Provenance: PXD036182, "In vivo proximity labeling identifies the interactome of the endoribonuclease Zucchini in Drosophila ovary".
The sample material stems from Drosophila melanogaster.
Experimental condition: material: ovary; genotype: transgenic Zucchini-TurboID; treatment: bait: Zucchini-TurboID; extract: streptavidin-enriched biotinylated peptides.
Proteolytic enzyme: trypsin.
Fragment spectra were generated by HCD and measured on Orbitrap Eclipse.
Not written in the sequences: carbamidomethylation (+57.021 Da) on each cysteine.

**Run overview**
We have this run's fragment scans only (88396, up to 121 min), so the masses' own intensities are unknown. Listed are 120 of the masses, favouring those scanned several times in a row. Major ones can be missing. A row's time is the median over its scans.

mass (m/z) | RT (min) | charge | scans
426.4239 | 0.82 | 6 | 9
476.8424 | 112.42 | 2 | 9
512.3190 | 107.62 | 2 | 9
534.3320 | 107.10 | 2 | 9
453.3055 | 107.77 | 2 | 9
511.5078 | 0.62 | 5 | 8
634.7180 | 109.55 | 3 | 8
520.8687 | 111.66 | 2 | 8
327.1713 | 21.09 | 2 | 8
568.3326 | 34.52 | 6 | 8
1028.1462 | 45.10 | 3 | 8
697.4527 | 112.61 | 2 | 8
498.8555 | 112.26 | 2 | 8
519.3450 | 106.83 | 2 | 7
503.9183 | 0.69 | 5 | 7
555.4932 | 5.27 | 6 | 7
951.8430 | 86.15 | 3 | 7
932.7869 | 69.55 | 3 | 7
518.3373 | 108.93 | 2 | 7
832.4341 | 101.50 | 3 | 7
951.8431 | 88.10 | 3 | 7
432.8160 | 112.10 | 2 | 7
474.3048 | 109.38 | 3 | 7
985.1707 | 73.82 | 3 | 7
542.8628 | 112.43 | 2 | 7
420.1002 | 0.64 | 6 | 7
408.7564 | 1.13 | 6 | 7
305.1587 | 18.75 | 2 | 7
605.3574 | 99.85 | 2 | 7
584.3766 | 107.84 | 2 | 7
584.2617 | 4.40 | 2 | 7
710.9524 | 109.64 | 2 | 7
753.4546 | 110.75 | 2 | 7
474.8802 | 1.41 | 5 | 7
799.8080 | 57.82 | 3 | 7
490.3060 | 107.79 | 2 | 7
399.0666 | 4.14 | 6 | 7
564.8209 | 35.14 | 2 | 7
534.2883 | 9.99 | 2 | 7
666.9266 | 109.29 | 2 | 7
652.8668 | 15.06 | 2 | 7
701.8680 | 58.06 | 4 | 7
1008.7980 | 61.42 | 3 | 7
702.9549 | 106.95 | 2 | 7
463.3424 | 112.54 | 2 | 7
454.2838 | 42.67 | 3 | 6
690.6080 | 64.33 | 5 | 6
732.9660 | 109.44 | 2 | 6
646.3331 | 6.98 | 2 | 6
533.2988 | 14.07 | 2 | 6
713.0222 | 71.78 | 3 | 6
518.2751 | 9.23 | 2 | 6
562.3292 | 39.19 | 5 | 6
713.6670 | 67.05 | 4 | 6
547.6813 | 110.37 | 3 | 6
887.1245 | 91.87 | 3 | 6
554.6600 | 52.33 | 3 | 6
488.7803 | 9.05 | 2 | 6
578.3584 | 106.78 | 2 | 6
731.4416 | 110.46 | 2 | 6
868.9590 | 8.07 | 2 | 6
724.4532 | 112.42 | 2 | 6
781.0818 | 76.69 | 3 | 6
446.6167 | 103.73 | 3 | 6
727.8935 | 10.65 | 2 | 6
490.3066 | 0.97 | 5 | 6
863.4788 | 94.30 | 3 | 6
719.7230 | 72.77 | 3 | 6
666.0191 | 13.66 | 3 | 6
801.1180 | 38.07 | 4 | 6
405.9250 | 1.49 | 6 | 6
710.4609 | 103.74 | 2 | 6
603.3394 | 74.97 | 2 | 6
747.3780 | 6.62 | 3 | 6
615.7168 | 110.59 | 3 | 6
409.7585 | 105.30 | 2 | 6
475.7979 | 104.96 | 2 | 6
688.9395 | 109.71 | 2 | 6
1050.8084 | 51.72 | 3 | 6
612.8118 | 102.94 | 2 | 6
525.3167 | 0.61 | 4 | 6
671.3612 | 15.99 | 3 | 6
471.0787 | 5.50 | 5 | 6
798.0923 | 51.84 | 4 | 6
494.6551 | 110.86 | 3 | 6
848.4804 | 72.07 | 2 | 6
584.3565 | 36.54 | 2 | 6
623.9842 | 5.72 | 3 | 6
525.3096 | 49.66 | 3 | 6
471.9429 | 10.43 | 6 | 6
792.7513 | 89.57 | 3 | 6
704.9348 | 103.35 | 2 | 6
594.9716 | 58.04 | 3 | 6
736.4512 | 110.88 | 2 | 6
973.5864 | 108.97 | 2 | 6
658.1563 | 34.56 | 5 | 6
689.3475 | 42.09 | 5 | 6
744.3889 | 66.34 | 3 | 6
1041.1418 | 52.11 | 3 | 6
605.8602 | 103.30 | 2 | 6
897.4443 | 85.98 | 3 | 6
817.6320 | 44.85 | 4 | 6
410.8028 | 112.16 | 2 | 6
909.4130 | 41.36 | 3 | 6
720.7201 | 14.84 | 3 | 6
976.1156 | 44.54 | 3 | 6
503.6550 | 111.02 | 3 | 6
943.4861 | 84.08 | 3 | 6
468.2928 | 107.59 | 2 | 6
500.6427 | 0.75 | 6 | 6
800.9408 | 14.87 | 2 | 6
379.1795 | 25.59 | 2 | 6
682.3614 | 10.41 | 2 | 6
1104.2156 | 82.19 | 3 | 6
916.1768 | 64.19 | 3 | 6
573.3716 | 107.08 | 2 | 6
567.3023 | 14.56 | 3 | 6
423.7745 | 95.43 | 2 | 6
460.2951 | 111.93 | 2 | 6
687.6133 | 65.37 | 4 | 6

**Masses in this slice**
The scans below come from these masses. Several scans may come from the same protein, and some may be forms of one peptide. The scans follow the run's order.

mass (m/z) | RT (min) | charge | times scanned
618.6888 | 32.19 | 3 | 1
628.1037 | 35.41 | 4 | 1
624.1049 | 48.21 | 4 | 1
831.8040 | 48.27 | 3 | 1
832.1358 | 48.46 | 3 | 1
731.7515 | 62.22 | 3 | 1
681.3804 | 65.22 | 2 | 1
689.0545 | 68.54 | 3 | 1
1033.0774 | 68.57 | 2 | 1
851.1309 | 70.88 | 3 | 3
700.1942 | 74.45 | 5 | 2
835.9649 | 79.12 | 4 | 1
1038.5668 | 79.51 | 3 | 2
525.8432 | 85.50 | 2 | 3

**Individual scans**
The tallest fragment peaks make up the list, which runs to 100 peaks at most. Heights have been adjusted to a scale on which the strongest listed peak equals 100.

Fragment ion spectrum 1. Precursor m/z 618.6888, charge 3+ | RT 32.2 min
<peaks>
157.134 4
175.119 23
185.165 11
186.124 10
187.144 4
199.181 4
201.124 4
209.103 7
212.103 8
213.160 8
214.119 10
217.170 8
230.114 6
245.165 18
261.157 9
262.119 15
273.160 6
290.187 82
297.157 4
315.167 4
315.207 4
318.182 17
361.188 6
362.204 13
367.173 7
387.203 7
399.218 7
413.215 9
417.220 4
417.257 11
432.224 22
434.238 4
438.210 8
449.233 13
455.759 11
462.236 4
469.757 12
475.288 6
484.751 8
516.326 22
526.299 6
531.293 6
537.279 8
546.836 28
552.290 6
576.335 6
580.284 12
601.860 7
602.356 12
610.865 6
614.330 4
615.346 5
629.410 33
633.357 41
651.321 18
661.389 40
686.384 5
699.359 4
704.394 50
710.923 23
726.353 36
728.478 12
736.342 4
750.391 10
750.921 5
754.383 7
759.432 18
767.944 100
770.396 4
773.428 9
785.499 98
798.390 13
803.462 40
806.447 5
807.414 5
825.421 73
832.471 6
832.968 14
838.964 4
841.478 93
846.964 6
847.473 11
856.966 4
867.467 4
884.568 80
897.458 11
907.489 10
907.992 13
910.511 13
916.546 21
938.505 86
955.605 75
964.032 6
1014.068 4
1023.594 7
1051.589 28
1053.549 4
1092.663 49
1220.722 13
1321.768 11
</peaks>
Explained peaks:
y2 261.16
y3 362.20
y4 475.29
y5 576.34
y6 633.36
y7 704.39
y8 803.46
y9 916.55
b7 726.35
b8 825.42
b8++ 413.22
b9 938.51
b9++ 469.76
b10 1051.59
b10++ 526.30
y6-H2O 615.35
y7-H2O 686.38
b8-H2O 807.41
a9 910.51
a10 1023.59
AGT-H2O internal 212.10
AGT internal 230.11
Putative IDs:
  ASPRQADVIIVAGTLTNK | 95%
Source protein: Probable NADH dehydrogenase [ubiquinone] iron-sulfur protein 7, mitochondrial (ND-20, Q9VXK7)

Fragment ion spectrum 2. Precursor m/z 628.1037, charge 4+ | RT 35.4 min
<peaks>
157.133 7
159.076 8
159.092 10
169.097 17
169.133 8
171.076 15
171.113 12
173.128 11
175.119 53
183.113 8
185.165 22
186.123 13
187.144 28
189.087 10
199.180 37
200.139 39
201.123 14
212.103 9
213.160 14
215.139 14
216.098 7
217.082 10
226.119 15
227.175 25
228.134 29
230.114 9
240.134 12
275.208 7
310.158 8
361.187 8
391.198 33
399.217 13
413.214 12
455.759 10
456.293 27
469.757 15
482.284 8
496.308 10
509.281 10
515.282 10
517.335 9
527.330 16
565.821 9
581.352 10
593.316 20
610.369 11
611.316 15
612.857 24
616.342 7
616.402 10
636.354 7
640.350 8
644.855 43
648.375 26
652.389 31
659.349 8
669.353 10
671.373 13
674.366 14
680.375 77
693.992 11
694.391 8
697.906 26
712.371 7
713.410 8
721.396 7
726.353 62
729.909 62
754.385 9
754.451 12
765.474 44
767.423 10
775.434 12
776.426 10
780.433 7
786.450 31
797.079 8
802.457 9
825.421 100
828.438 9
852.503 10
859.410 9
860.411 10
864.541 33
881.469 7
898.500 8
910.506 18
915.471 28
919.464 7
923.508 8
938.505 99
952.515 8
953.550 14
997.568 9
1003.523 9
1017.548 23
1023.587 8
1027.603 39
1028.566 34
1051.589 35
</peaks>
Compared with scan 1, this peptide measures about 655.34 Da heavier. Shared peaks include that scan's b7, b8, b8++, b9, b9++ and b10. Moved by the same mass: scan 1's y3 to 1017.55 (y9 here).
Explained peaks:
y1 175.12
y4 456.29
y5 527.33
y6 674.37
y7 802.46
y9 1017.55
y9++ 509.28
y10++ 565.82
y11++ 616.34
y12++ 644.86
y13++ 680.38
y14++ 729.91
y15++ 786.45
b2 159.08
b7 726.35
b8 825.42
b8++ 413.21
b9 938.51
b9++ 469.76
b10 1051.59
y6-CH4SO 610.37
y8-CH4SO 852.50
y9-CH4SO 953.55
y12-CH4SO++ 612.86
y13-CH4SO++ 648.38
y13-H2O++ 671.37
y14-CH4SO++ 697.91
y14-NH3++ 721.40
y15-CH4SO++ 754.45
b6-H2O 593.32
a3 228.13
a9 910.51
a10 1023.59
AP internal 169.10
VA internal 171.11
VI-CO internal 185.17
TL-CO internal 187.14
II-CO internal 199.18
AGT-H2O internal 212.10
VI internal 213.16
TL internal 215.14
TN internal 216.10
II internal 227.18
AGT internal 230.11
APA internal 240.13
Putative IDs:
  ASPRQADVIIVAGTLTNKM[Oxidation]APALR | 99%
Source protein: Probable NADH dehydrogenase [ubiquinone] iron-sulfur protein 7, mitochondrial (ND-20, Q9VXK7)

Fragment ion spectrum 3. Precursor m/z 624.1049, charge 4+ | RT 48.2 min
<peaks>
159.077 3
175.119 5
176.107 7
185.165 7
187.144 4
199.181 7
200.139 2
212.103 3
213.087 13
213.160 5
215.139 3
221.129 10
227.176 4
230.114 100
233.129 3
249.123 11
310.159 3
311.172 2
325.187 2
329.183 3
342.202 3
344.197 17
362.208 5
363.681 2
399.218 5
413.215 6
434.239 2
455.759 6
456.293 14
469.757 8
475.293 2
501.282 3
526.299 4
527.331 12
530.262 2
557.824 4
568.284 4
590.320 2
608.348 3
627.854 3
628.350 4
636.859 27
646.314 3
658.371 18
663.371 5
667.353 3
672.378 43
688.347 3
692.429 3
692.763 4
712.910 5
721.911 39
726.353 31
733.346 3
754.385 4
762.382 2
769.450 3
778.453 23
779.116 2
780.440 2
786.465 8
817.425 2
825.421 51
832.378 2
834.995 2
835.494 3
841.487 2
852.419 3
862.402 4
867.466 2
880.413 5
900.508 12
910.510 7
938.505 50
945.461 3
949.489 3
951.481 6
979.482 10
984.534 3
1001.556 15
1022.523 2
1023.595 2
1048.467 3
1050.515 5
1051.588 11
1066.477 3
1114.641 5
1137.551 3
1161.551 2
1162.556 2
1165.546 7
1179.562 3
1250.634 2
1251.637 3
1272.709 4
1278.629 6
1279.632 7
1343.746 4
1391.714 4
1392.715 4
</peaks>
Against scan 2, the neutral mass is about 16.00 Da lighter. The peaks in common include scan 2's b8, b8++, b9, b9++, b10, y1, y4 and y5. Moved by the same mass, divided by the ion's charge: that scan's y6 to 658.37, y7 to 786.47, y9 to 1001.56, y9++ to 501.28, y10++ to 557.82.
Explained peaks:
y1 175.12
y4 456.29
y5 527.33
y6 658.37
y7 786.47
y8 900.51
y9 1001.56
y9++ 501.28
y10 1114.64
y10++ 557.82
y11++ 608.35
y12 1272.71
y12++ 636.86
y13 1343.75
y13++ 672.38
y14++ 721.91
y15++ 778.45
y16++ 835.00
y22+++ 779.12
b2 159.08
b7 726.35
b7++ 363.68
b8 825.42
b8++ 413.22
b9 938.51
b9++ 469.76
b10 1051.59
b10++ 526.30
y9-NH3 984.53
y12-H2O++ 627.85
y12-NH3++ 628.35
y13-H2O++ 663.37
y14-H2O++ 712.91
a9 910.51
a10 1023.60
VI-CO internal 185.17
TL-CO internal 187.14
II-CO internal 199.18
AGT-H2O internal 212.10
VI internal 213.16
TL internal 215.14
II internal 227.18
AGT internal 230.11
LTN-H2O internal 311.17
LTN internal 329.18
PRQAD internal 568.28
PRQADV internal 667.35
y16++ isotope 835.49
Putative IDs:
  ASPRQADVIIVAGTLTNKMAPALR | 99%
Source protein: Probable NADH dehydrogenase [ubiquinone] iron-sulfur protein 7, mitochondrial (ND-20, Q9VXK7)

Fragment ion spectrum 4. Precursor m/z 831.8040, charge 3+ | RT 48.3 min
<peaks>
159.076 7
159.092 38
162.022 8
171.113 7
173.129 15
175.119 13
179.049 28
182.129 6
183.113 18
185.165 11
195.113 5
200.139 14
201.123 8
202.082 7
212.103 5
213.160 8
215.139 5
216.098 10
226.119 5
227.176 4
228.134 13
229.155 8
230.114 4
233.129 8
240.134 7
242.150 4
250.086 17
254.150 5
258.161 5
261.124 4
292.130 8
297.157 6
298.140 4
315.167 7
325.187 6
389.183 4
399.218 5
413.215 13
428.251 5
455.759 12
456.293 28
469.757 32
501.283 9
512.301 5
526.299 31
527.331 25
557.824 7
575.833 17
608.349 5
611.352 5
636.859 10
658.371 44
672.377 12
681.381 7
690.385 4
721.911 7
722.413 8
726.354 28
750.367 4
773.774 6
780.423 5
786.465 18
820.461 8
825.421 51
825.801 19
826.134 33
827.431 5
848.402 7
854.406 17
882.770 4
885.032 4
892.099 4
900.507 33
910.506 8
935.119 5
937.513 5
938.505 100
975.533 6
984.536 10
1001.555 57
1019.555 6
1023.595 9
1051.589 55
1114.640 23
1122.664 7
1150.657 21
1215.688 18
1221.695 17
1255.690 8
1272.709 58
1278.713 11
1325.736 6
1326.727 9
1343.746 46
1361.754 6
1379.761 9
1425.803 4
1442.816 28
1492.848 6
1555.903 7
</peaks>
The same neutral mass as scan 3, at another charge and at about the same time. Shared peaks include scan 3's y10, y10++, y11++, y12, y12++, y13, y13++ and y14++.
Explained peaks:
y1 175.12
y4 456.29
y5 527.33
y6 658.37
y7 786.47
y8 900.51
y9 1001.56
y9++ 501.28
y10 1114.64
y10++ 557.82
y11 1215.69
y11++ 608.35
y12 1272.71
y12++ 636.86
y13 1343.75
y13++ 672.38
y14 1442.82
y14++ 721.91
y15 1555.90
b2 159.08
b7 726.35
b8 825.42
b8++ 413.22
b9 938.51
b9++ 469.76
b10 1051.59
b10++ 526.30
b11 1150.66
b11++ 575.83
b12 1221.70
b12++ 611.35
b13 1278.71
b14 1379.76
b14++ 690.39
b15 1492.85
b20++ 1019.56
y9-NH3 984.54
y12-NH3 1255.69
y13-H2O 1325.74
y13-NH3 1326.73
b14-H2O 1361.75
b14-H2O++ 681.38
b19-NH3++ 975.53
a3 228.13
a9 910.51
a10 1023.60
a11 1122.66
prec-H2O+++ 825.80
prec-NH3+++ 826.13
VA internal 171.11
VI-CO internal 185.17
AGT-H2O internal 212.10
VI internal 213.16
TL internal 215.14
TN internal 216.10
II internal 227.18
AGT internal 230.11
APA internal 240.13
y14++ isotope 722.41
Putative IDs:
  ASPRQADVIIVAGTLTNKMAPALR | 99%
Source protein: Probable NADH dehydrogenase [ubiquinone] iron-sulfur protein 7, mitochondrial (ND-20, Q9VXK7)

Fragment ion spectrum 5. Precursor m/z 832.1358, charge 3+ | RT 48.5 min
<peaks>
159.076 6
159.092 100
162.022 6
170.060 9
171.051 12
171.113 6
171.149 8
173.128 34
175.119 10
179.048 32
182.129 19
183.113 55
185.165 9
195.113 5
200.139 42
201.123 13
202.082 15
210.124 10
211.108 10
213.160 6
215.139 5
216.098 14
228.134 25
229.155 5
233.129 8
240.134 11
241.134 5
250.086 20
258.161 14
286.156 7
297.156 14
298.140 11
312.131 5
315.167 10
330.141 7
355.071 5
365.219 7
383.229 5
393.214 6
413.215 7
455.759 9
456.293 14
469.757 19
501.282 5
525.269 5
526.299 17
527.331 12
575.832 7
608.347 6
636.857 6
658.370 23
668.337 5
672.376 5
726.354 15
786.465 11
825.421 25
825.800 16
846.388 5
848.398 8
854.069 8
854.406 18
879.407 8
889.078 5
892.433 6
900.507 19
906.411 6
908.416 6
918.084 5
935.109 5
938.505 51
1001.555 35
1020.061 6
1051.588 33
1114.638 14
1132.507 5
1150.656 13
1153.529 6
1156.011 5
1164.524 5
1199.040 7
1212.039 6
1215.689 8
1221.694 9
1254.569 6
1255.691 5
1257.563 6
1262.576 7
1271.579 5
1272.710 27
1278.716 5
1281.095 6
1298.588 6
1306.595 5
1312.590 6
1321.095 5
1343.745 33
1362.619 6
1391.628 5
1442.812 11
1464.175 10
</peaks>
Explained peaks:
y1 175.12
y4 456.29
y5 527.33
y6 658.37
y7 786.47
y8 900.51
y9 1001.56
y9++ 501.28
y10 1114.64
y11 1215.69
y11++ 608.35
y12 1272.71
y12++ 636.86
y13 1343.75
y13++ 672.38
y14 1442.81
b2 159.08
b7 726.35
b8 825.42
b8++ 413.22
b9 938.51
b9++ 469.76
b10 1051.59
b10++ 526.30
b11 1150.66
b11++ 575.83
b12 1221.69
b13 1278.72
y12-NH3 1255.69
a3 228.13
prec-H2O+++ 825.80
VA internal 171.11
VI-CO internal 185.17
VI internal 213.16
TL internal 215.14
TN internal 216.10
APA internal 240.13
Putative IDs:
  ASPRQADVIIVAGTLTNKMAPALR at M+1 | 99%
Source protein: Probable NADH dehydrogenase [ubiquinone] iron-sulfur protein 7, mitochondrial (ND-20, Q9VXK7)

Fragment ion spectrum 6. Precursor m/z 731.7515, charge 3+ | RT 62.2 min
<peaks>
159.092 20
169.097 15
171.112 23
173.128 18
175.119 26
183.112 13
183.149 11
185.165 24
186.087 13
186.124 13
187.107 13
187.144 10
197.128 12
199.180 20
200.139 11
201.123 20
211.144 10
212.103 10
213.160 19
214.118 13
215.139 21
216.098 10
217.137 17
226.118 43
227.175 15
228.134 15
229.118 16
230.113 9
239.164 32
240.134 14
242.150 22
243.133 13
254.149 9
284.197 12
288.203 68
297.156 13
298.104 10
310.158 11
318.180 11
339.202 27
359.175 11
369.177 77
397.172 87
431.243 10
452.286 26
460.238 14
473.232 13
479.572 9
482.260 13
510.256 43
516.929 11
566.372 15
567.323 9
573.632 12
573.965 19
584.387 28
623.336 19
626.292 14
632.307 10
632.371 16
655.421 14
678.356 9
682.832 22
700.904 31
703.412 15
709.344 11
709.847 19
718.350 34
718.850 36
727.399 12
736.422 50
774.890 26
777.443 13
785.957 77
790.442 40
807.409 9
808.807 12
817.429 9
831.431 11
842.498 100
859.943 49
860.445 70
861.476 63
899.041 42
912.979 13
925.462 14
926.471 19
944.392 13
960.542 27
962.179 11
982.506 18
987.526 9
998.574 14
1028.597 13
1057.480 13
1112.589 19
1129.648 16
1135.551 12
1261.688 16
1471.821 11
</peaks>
Explained peaks:
y5 584.39
y6 655.42
y9 1028.60
y10 1129.65
y13++ 700.90
y14++ 736.42
y15++ 785.96
y16++ 842.50
y17++ 899.04
b3 298.10
b4 397.17
b5 510.26
b6 623.34
y3-NH3++ 200.14
y15-NH3++ 777.44
a4 369.18
a5 482.26
AGT-H2O internal 212.10
VAG internal 228.13
AGT internal 230.11
APA internal 240.13
IVA internal 284.20
Putative IDs:
  [Gln->pyro-Glu]-QADVIIVAGTLTNKMAPALRK | 99%
Source protein: Probable NADH dehydrogenase [ubiquinone] iron-sulfur protein 7, mitochondrial (ND-20, Q9VXK7)

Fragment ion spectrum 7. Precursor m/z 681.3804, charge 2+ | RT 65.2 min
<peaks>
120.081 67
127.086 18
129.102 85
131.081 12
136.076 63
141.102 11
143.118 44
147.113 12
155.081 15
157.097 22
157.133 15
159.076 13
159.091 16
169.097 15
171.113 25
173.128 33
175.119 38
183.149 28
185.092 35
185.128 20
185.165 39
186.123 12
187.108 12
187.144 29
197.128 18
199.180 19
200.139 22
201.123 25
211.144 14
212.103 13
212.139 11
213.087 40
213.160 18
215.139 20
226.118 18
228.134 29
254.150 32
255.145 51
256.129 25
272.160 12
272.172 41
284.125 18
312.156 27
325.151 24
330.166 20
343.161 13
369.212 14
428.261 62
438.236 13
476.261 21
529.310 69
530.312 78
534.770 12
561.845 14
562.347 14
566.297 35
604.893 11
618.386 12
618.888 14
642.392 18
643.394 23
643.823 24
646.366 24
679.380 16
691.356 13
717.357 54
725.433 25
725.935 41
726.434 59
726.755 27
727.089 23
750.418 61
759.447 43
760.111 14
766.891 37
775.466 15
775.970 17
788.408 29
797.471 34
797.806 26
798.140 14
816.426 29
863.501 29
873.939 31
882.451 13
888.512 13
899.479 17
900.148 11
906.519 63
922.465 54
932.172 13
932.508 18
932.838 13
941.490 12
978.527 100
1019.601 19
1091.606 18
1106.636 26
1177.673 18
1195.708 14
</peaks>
Explained peaks:
y1 175.12
y2 272.17
y5 646.37
y6 759.45
y7 906.52
y8 1019.60
y9 1106.64
y10 1177.67
b2 185.09
b3 256.13
b4 343.16
y2-NH3 255.15
b4-H2O 325.15
b5-H2O 438.24
a2 157.10
a3 228.13
ASI-H2O internal 254.15
ASI internal 272.16
PASI internal 369.21
imm(F) 120.08
Putative IDs:
  SPASIFIFNIPR | 99%
Source protein: Protein cortex (cort, Q960N3)

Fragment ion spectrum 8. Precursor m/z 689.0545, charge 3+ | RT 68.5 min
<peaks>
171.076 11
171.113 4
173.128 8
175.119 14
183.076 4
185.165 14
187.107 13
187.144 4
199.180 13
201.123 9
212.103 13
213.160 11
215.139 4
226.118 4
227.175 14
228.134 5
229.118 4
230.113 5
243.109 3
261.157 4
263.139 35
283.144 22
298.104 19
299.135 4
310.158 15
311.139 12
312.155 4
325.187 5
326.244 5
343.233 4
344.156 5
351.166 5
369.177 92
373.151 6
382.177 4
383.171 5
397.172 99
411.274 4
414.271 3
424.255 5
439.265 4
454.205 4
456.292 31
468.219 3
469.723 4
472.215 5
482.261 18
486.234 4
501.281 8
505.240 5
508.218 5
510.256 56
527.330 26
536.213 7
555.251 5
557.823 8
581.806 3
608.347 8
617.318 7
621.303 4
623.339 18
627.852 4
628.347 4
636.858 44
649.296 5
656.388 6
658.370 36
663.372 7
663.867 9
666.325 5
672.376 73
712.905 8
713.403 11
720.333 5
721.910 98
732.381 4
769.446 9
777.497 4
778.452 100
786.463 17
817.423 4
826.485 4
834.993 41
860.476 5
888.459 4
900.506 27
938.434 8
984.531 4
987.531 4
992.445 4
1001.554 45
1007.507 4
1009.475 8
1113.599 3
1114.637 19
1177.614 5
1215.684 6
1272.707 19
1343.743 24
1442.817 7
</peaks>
Relative to scan 6, the neutral mass is about 128.09 Da lighter. Shared peaks include scan 6's b3, b4, b5 and b6. Moved by the same mass, divided by the ion's charge: that scan's y5 to 456.29 (y4 here), y6 to 527.33 (y5 here), y9 to 900.51 (y8 here), y10 to 1001.55 (y9 here), y13++ to 636.86 (y12++ here).
Explained peaks:
y1 175.12
y4 456.29
y5 527.33
y6 658.37
y7 786.46
y8 900.51
y9 1001.55
y9++ 501.28
y10 1114.64
y10++ 557.82
y11 1215.68
y11++ 608.35
y12 1272.71
y12++ 636.86
y13 1343.74
y13++ 672.38
y14 1442.82
y14++ 721.91
y15++ 778.45
y16++ 834.99
b2 183.08
b3 298.10
b4 397.17
b5 510.26
b6 623.34
y4-NH3 439.27
y9-NH3 984.53
y12-H2O++ 627.85
y12-NH3++ 628.35
y13-H2O++ 663.37
y13-NH3++ 663.87
y14-H2O++ 712.91
y14-NH3++ 713.40
y16-NH3++ 826.49
a4 369.18
a5 482.26
VA internal 171.11
VI-CO internal 185.17
TL-CO internal 187.14
II-CO internal 199.18
AGT-H2O internal 212.10
VI internal 213.16
TL internal 215.14
II internal 227.18
VAG internal 228.13
AGT internal 230.11
VII internal 326.24
Putative IDs:
  [Gln->pyro-Glu]-QADVIIVAGTLTNKMAPALR | 99%
Source protein: Probable NADH dehydrogenase [ubiquinone] iron-sulfur protein 7, mitochondrial (ND-20, Q9VXK7)

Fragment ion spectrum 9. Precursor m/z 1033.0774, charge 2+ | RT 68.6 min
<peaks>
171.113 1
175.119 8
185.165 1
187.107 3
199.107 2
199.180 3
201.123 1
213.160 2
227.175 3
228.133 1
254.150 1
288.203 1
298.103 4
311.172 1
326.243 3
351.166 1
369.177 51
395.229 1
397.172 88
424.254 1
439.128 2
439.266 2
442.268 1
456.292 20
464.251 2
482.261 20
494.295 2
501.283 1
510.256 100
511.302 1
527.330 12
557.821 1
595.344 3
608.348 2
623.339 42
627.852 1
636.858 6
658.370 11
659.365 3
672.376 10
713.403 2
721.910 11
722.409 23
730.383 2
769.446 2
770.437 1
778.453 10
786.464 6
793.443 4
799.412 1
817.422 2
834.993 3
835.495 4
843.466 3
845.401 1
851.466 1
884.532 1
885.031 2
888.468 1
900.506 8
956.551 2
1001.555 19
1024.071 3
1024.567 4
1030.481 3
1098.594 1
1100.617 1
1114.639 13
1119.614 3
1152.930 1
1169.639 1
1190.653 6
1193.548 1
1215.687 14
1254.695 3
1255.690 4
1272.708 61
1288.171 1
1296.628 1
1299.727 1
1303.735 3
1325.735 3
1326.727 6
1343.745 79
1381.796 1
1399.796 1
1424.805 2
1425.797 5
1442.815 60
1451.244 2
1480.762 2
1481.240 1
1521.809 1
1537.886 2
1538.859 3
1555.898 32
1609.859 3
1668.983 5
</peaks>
The same neutral mass as scan 8, at another charge and at about the same time. The peaks in common include that scan's y12, y12++, y13, y13++, y14, y14++, y15++ and y16++.
Explained peaks:
y1 175.12
y2 288.20
y4 456.29
y5 527.33
y6 658.37
y7 786.46
y8 900.51
y9 1001.56
y10 1114.64
y10++ 557.82
y11 1215.69
y11++ 608.35
y12 1272.71
y12++ 636.86
y13 1343.75
y13++ 672.38
y14 1442.82
y14++ 721.91
y15 1555.90
y15++ 778.45
y16 1668.98
y16++ 834.99
y17++ 884.53
b3 298.10
b4 397.17
b5 510.26
b6 623.34
b7 722.41
b8 793.44
b16 1609.86
y4-NH3 439.27
y12-H2O 1254.70
y12-NH3 1255.69
y12-H2O++ 627.85
y13-H2O 1325.74
y13-NH3 1326.73
y14-H2O 1424.81
y14-NH3 1425.80
y14-NH3++ 713.40
y15-H2O 1537.89
y15-NH3 1538.86
b15-NH3 1521.81
a4 369.18
a5 482.26
a6 595.34
prec-H2O++ 1024.07
prec-NH3++ 1024.57
VA internal 171.11
VI-CO internal 185.17
II-CO internal 199.18
VI internal 213.16
II internal 227.18
VAG internal 228.13
VII internal 326.24
y16++ isotope 835.50
y17++ isotope 885.03
Putative IDs:
  [Gln->pyro-Glu]-QADVIIVAGTLTNKMAPALR | 99%
Source protein: Probable NADH dehydrogenase [ubiquinone] iron-sulfur protein 7, mitochondrial (ND-20, Q9VXK7)

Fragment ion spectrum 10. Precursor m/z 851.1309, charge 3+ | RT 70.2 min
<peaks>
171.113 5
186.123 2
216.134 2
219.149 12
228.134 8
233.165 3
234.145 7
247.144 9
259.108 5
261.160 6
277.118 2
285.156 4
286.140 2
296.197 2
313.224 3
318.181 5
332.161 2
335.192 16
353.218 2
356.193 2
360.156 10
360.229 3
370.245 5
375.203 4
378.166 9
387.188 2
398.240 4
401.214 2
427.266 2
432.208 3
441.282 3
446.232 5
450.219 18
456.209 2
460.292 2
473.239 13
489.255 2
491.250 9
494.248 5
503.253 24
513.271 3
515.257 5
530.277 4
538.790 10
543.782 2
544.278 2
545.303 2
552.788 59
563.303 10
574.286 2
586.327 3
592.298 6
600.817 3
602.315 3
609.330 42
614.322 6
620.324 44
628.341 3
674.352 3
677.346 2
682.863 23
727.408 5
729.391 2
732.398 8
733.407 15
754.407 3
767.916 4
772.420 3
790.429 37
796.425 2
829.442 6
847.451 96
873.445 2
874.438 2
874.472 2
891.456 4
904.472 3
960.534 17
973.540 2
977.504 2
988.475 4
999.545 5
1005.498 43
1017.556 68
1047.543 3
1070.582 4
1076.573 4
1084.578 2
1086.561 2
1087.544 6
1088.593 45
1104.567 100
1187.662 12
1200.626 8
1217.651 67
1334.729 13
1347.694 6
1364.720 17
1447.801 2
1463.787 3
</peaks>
Explained peaks: nothing assigned
Putative IDs: unidentified

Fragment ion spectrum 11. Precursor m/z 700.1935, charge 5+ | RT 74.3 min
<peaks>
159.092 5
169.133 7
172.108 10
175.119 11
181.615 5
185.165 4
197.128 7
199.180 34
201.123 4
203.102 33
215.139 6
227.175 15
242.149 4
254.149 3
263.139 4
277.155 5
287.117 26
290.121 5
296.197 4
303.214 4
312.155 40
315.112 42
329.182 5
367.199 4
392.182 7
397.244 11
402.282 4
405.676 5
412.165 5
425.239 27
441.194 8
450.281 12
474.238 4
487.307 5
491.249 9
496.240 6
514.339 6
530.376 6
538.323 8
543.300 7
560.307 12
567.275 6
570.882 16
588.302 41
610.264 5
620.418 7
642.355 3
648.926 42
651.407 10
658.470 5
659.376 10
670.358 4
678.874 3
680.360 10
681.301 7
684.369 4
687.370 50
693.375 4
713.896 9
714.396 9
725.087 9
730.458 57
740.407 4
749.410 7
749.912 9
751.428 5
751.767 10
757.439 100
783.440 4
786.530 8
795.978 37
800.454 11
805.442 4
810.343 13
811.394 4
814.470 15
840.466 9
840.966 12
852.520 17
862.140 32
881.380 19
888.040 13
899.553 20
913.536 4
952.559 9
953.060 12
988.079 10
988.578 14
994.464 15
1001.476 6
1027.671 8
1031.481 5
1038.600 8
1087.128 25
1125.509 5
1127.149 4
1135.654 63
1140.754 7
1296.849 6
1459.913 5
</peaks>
Explained peaks:
y1 175.12
y2 303.21
y3 402.28
y4 530.38
y5 658.47
y6 786.53
y8 1027.67
y8++ 514.34
y9 1140.75
y9++ 570.88
y10++ 620.42
y11 1296.85
y11++ 648.93
y12 1459.91
y12++ 730.46
y12+++ 487.31
y13++ 795.98
y14++ 852.52
y15++ 888.04
y16++ 952.56
y17++ 988.08
y18++ 1038.60
y19++ 1087.13
y19+++ 725.09
y20++ 1135.65
y20+++ 757.44
y23+++ 862.14
b2 227.18
b5 538.32
b6 651.41
b7 814.47
b8 913.54
y20-NH3++ 1127.15
a2 199.18
PV-CO internal 169.13
PV internal 197.13
LQ internal 242.15
VPG internal 254.15
YV internal 263.14
IY internal 277.16
PVD internal 312.16
PGC internal 315.11
PPTA internal 367.20
DIY internal 392.18
PGCP internal 412.17
IPVD internal 425.24
VDIY internal 491.25
PPTAE internal 496.24
PPTAEA internal 567.28
PVDIY internal 588.30
PGCPPT internal 610.26
PVDIYV internal 687.37
y16++ isotope 953.06
y17++ isotope 988.58
Putative IDs:
  IIPVDIYVPGCPPTAEALMYGVLQLQKKVKR | 99%
Source protein: Probable NADH dehydrogenase [ubiquinone] iron-sulfur protein 7, mitochondrial (ND-20, Q9VXK7)

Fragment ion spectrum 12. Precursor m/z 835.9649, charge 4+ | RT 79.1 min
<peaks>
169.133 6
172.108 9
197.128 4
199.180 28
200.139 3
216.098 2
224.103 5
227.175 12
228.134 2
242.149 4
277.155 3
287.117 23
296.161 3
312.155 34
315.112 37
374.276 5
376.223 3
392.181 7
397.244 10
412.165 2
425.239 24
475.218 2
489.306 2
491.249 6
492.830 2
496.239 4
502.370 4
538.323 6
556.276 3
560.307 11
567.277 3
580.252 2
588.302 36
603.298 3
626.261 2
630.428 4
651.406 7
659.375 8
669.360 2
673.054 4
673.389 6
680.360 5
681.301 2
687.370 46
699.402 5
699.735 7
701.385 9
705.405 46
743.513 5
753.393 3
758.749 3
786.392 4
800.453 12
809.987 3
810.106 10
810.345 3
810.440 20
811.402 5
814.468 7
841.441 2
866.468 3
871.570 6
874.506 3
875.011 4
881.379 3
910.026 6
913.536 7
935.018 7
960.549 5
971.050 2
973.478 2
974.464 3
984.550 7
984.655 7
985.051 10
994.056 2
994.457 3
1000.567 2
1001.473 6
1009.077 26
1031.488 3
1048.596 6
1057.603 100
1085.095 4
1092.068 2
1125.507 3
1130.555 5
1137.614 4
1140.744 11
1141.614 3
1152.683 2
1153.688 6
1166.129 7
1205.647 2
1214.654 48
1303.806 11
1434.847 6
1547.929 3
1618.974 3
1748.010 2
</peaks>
Compared with scan 11, the neutral mass is about 156.10 Da lighter. The peaks in common include scan 11's b2, b5, b6, b7 and b8. Moved by the same mass: that scan's y4 to 374.28 (y3 here), y5 to 502.37 (y4 here), y6 to 630.43 (y5 here), y8 to 871.57 (y7 here), y9 to 984.66 (y8 here).
Explained peaks:
y3 374.28
y4 502.37
y5 630.43
y6 743.51
y7 871.57
y8 984.66
y8++ 492.83
y10 1140.74
y11 1303.81
y12 1434.85
y13 1547.93
y14 1618.97
y14++ 809.99
y15 1748.01
y15++ 874.51
y16++ 910.03
y17++ 960.55
y18++ 1009.08
y18+++ 673.05
y19++ 1057.60
y19+++ 705.41
y20++ 1137.61
y20+++ 758.75
y21++ 1166.13
y22++ 1214.65
y22+++ 810.11
b2 227.18
b5 538.32
b6 651.41
b7 814.47
b8 913.54
y18-NH3++ 1000.57
y19-H2O++ 1048.60
y22-H2O++ 1205.65
a2 199.18
PV-CO internal 169.13
PV internal 197.13
LQ internal 242.15
IY internal 277.16
PPT internal 296.16
PVD internal 312.16
PGC internal 315.11
IYV internal 376.22
DIY internal 392.18
PGCP internal 412.17
IPVD internal 425.24
VDIY internal 491.25
PPTAE internal 496.24
PPTAEA internal 567.28
PVDIY internal 588.30
PVDIYV internal 687.37
y18+++ isotope 673.39
y22+++ isotope 810.44
y15++ isotope 875.01
Putative IDs:
  IIPVDIYVPGCPPTAEALMYGVLQLQKKVK | 99%
Source protein: Probable NADH dehydrogenase [ubiquinone] iron-sulfur protein 7, mitochondrial (ND-20, Q9VXK7)

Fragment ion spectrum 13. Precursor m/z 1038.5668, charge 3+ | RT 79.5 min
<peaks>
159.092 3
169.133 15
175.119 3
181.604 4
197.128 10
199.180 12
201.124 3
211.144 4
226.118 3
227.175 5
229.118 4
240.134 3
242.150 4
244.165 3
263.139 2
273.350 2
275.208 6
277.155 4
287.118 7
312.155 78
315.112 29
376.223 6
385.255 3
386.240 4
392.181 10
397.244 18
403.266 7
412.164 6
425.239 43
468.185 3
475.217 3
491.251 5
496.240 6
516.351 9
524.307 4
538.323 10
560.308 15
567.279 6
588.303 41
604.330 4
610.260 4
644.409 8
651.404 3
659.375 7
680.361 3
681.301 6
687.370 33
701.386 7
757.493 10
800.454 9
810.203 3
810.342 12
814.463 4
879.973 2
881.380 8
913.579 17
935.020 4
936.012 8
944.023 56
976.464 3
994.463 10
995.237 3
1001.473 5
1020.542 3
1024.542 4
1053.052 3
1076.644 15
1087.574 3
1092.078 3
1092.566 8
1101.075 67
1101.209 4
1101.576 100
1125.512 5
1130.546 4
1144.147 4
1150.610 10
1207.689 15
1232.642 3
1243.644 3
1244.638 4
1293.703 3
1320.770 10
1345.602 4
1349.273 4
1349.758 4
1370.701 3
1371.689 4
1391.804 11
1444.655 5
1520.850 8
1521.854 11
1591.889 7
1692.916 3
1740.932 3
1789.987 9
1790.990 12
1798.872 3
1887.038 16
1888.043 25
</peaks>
Compared with scan 12, this peptide measures about 227.15 Da lighter. Shared peaks include scan 12's b2, b5, b6 and b7. Moved by the same mass: that scan's y5 to 403.27 (y3 here), y6 to 516.35 (y4 here), y7 to 644.41 (y5 here), y8 to 757.49 (y6 here), y10 to 913.58 (y8 here).
Explained peaks:
y2 275.21
y3 403.27
y4 516.35
y5 644.41
y6 757.49
y8 913.58
y9 1076.64
y10 1207.69
y11 1320.77
y12 1391.80
y13 1520.85
y14 1591.89
y16 1789.99
y17 1887.04
y17++ 944.02
y20++ 1101.08
y21++ 1150.61
b2 227.18
b5 538.32
b6 651.40
b7 814.46
y3-H2O 385.26
y3-NH3 386.24
y17-H2O++ 935.02
y20-H2O++ 1092.08
y20-NH3++ 1092.57
a2 199.18
PVD internal 312.16
PGC internal 315.11
IYV internal 376.22
DIY internal 392.18
PGCP internal 412.16
IPVD internal 425.24
VDIY internal 491.25
PPTAE internal 496.24
PPTAEA internal 567.28
PVDIY internal 588.30
PGCPPT internal 610.26
PVDIYV internal 687.37
y20++ isotope 1101.58
y13 isotope 1521.85
y16 isotope 1790.99
y17 isotope 1888.04
Putative IDs:
  IIPVDIYVPGCPPTAEALMYGVLQLQKK | 99%
Source protein: Probable NADH dehydrogenase [ubiquinone] iron-sulfur protein 7, mitochondrial (ND-20, Q9VXK7)

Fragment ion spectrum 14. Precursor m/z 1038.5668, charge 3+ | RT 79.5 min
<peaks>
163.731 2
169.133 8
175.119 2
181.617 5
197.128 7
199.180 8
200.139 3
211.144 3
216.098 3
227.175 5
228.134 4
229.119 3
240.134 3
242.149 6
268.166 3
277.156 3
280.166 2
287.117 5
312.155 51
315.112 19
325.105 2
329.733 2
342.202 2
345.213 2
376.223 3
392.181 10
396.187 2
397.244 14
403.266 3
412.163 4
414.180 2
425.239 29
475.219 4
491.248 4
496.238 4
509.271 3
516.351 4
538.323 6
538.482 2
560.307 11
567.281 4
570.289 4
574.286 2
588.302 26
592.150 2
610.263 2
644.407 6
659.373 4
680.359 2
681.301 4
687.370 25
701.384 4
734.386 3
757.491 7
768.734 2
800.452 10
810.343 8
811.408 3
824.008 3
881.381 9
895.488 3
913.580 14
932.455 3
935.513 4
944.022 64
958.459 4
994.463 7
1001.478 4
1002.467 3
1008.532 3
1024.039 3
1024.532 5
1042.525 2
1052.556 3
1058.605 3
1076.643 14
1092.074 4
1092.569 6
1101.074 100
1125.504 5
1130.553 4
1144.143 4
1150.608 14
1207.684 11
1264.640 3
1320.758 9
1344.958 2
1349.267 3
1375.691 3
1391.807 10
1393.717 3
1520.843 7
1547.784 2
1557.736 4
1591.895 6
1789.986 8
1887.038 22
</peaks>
The same precursor as scan 13 and at about the same time. Recurring here: that scan's y12, y13, y14, y16, y17, y17++, y20++ and y21++.
Explained peaks:
y3 403.27
y4 516.35
y5 644.41
y6 757.49
y8 913.58
y9 1076.64
y10 1207.68
y11 1320.76
y12 1391.81
y13 1520.84
y14 1591.90
y16 1789.99
y16++ 895.49
y17 1887.04
y17++ 944.02
y18++ 1024.04
y19++ 1052.56
y20++ 1101.07
y21++ 1150.61
b2 227.18
b5 538.32
y17-NH3++ 935.51
y20-H2O++ 1092.07
y20-NH3++ 1092.57
a2 199.18
PV-CO internal 169.13
PV internal 197.13
IP internal 211.14
DI internal 229.12
LQ internal 242.15
IY internal 277.16
PVD internal 312.16
PGC internal 315.11
IYV internal 376.22
DIY internal 392.18
PGCP internal 412.16
VPGC internal 414.18
IPVD internal 425.24
VDIY internal 491.25
PPTAE internal 496.24
PVDIY internal 588.30
PGCPPT internal 610.26
PVDIYV internal 687.37
y18++ isotope 1024.53
Putative IDs:
  IIPVDIYVPGCPPTAEALMYGVLQLQKK | 99%
Source protein: Probable NADH dehydrogenase [ubiquinone] iron-sulfur protein 7, mitochondrial (ND-20, Q9VXK7)

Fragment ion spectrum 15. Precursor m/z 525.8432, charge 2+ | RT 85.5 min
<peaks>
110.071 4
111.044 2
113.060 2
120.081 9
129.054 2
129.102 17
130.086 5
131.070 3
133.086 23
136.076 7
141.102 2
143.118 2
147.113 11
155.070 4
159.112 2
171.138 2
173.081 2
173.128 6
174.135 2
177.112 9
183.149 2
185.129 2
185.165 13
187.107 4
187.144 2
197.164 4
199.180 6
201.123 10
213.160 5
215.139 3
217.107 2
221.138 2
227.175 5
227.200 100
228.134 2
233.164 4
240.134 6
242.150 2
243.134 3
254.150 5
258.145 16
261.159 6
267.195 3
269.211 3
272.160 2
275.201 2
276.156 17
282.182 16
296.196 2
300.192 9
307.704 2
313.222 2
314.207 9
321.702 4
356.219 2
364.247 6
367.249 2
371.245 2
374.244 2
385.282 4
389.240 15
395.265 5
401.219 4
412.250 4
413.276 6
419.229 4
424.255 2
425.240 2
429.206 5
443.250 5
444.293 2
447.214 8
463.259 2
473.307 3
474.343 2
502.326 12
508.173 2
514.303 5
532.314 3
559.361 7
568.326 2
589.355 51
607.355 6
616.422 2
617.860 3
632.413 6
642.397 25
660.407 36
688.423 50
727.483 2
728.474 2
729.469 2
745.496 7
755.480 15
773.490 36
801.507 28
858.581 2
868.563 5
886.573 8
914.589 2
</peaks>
Explained peaks: nothing assigned
Putative IDs: unidentified

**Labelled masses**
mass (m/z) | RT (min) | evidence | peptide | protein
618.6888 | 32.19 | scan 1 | ASPRQADVIIVAGTLTNK | ND-20
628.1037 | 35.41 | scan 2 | ASPRQADVIIVAGTLTNKM[Oxidation]APALR | ND-20
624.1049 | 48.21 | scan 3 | ASPRQADVIIVAGTLTNKMAPALR | ND-20
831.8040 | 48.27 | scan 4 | ASPRQADVIIVAGTLTNKMAPALR | ND-20
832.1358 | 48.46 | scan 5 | ASPRQADVIIVAGTLTNKMAPALR at M+1 | ND-20
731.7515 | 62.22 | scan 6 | [Gln->pyro-Glu]-QADVIIVAGTLTNKMAPALRK | ND-20
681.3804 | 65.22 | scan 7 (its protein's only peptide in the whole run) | SPASIFIFNIPR | cort (rests on one peptide)
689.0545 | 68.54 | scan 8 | [Gln->pyro-Glu]-QADVIIVAGTLTNKMAPALR | ND-20
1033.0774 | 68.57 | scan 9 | [Gln->pyro-Glu]-QADVIIVAGTLTNKMAPALR | ND-20
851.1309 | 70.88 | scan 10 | unassigned | -
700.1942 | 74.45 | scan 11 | IIPVDIYVPGCPPTAEALMYGVLQLQKKVKR | ND-20
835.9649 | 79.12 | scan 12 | IIPVDIYVPGCPPTAEALMYGVLQLQKKVK | ND-20
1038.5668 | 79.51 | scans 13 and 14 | IIPVDIYVPGCPPTAEALMYGVLQLQKK | ND-20
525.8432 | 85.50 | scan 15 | unassigned | -

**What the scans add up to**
- Scans 1, 2, 3, 4, 5, 6, 8, 9, 11, 12, 13 and 14: 7 peptides of Probable NADH dehydrogenase [ubiquinone] iron-sulfur protein 7, mitochondrial (ND-20, Q9VXK7). These scans cover residues 120-144 and 181-211 of its 221 residues.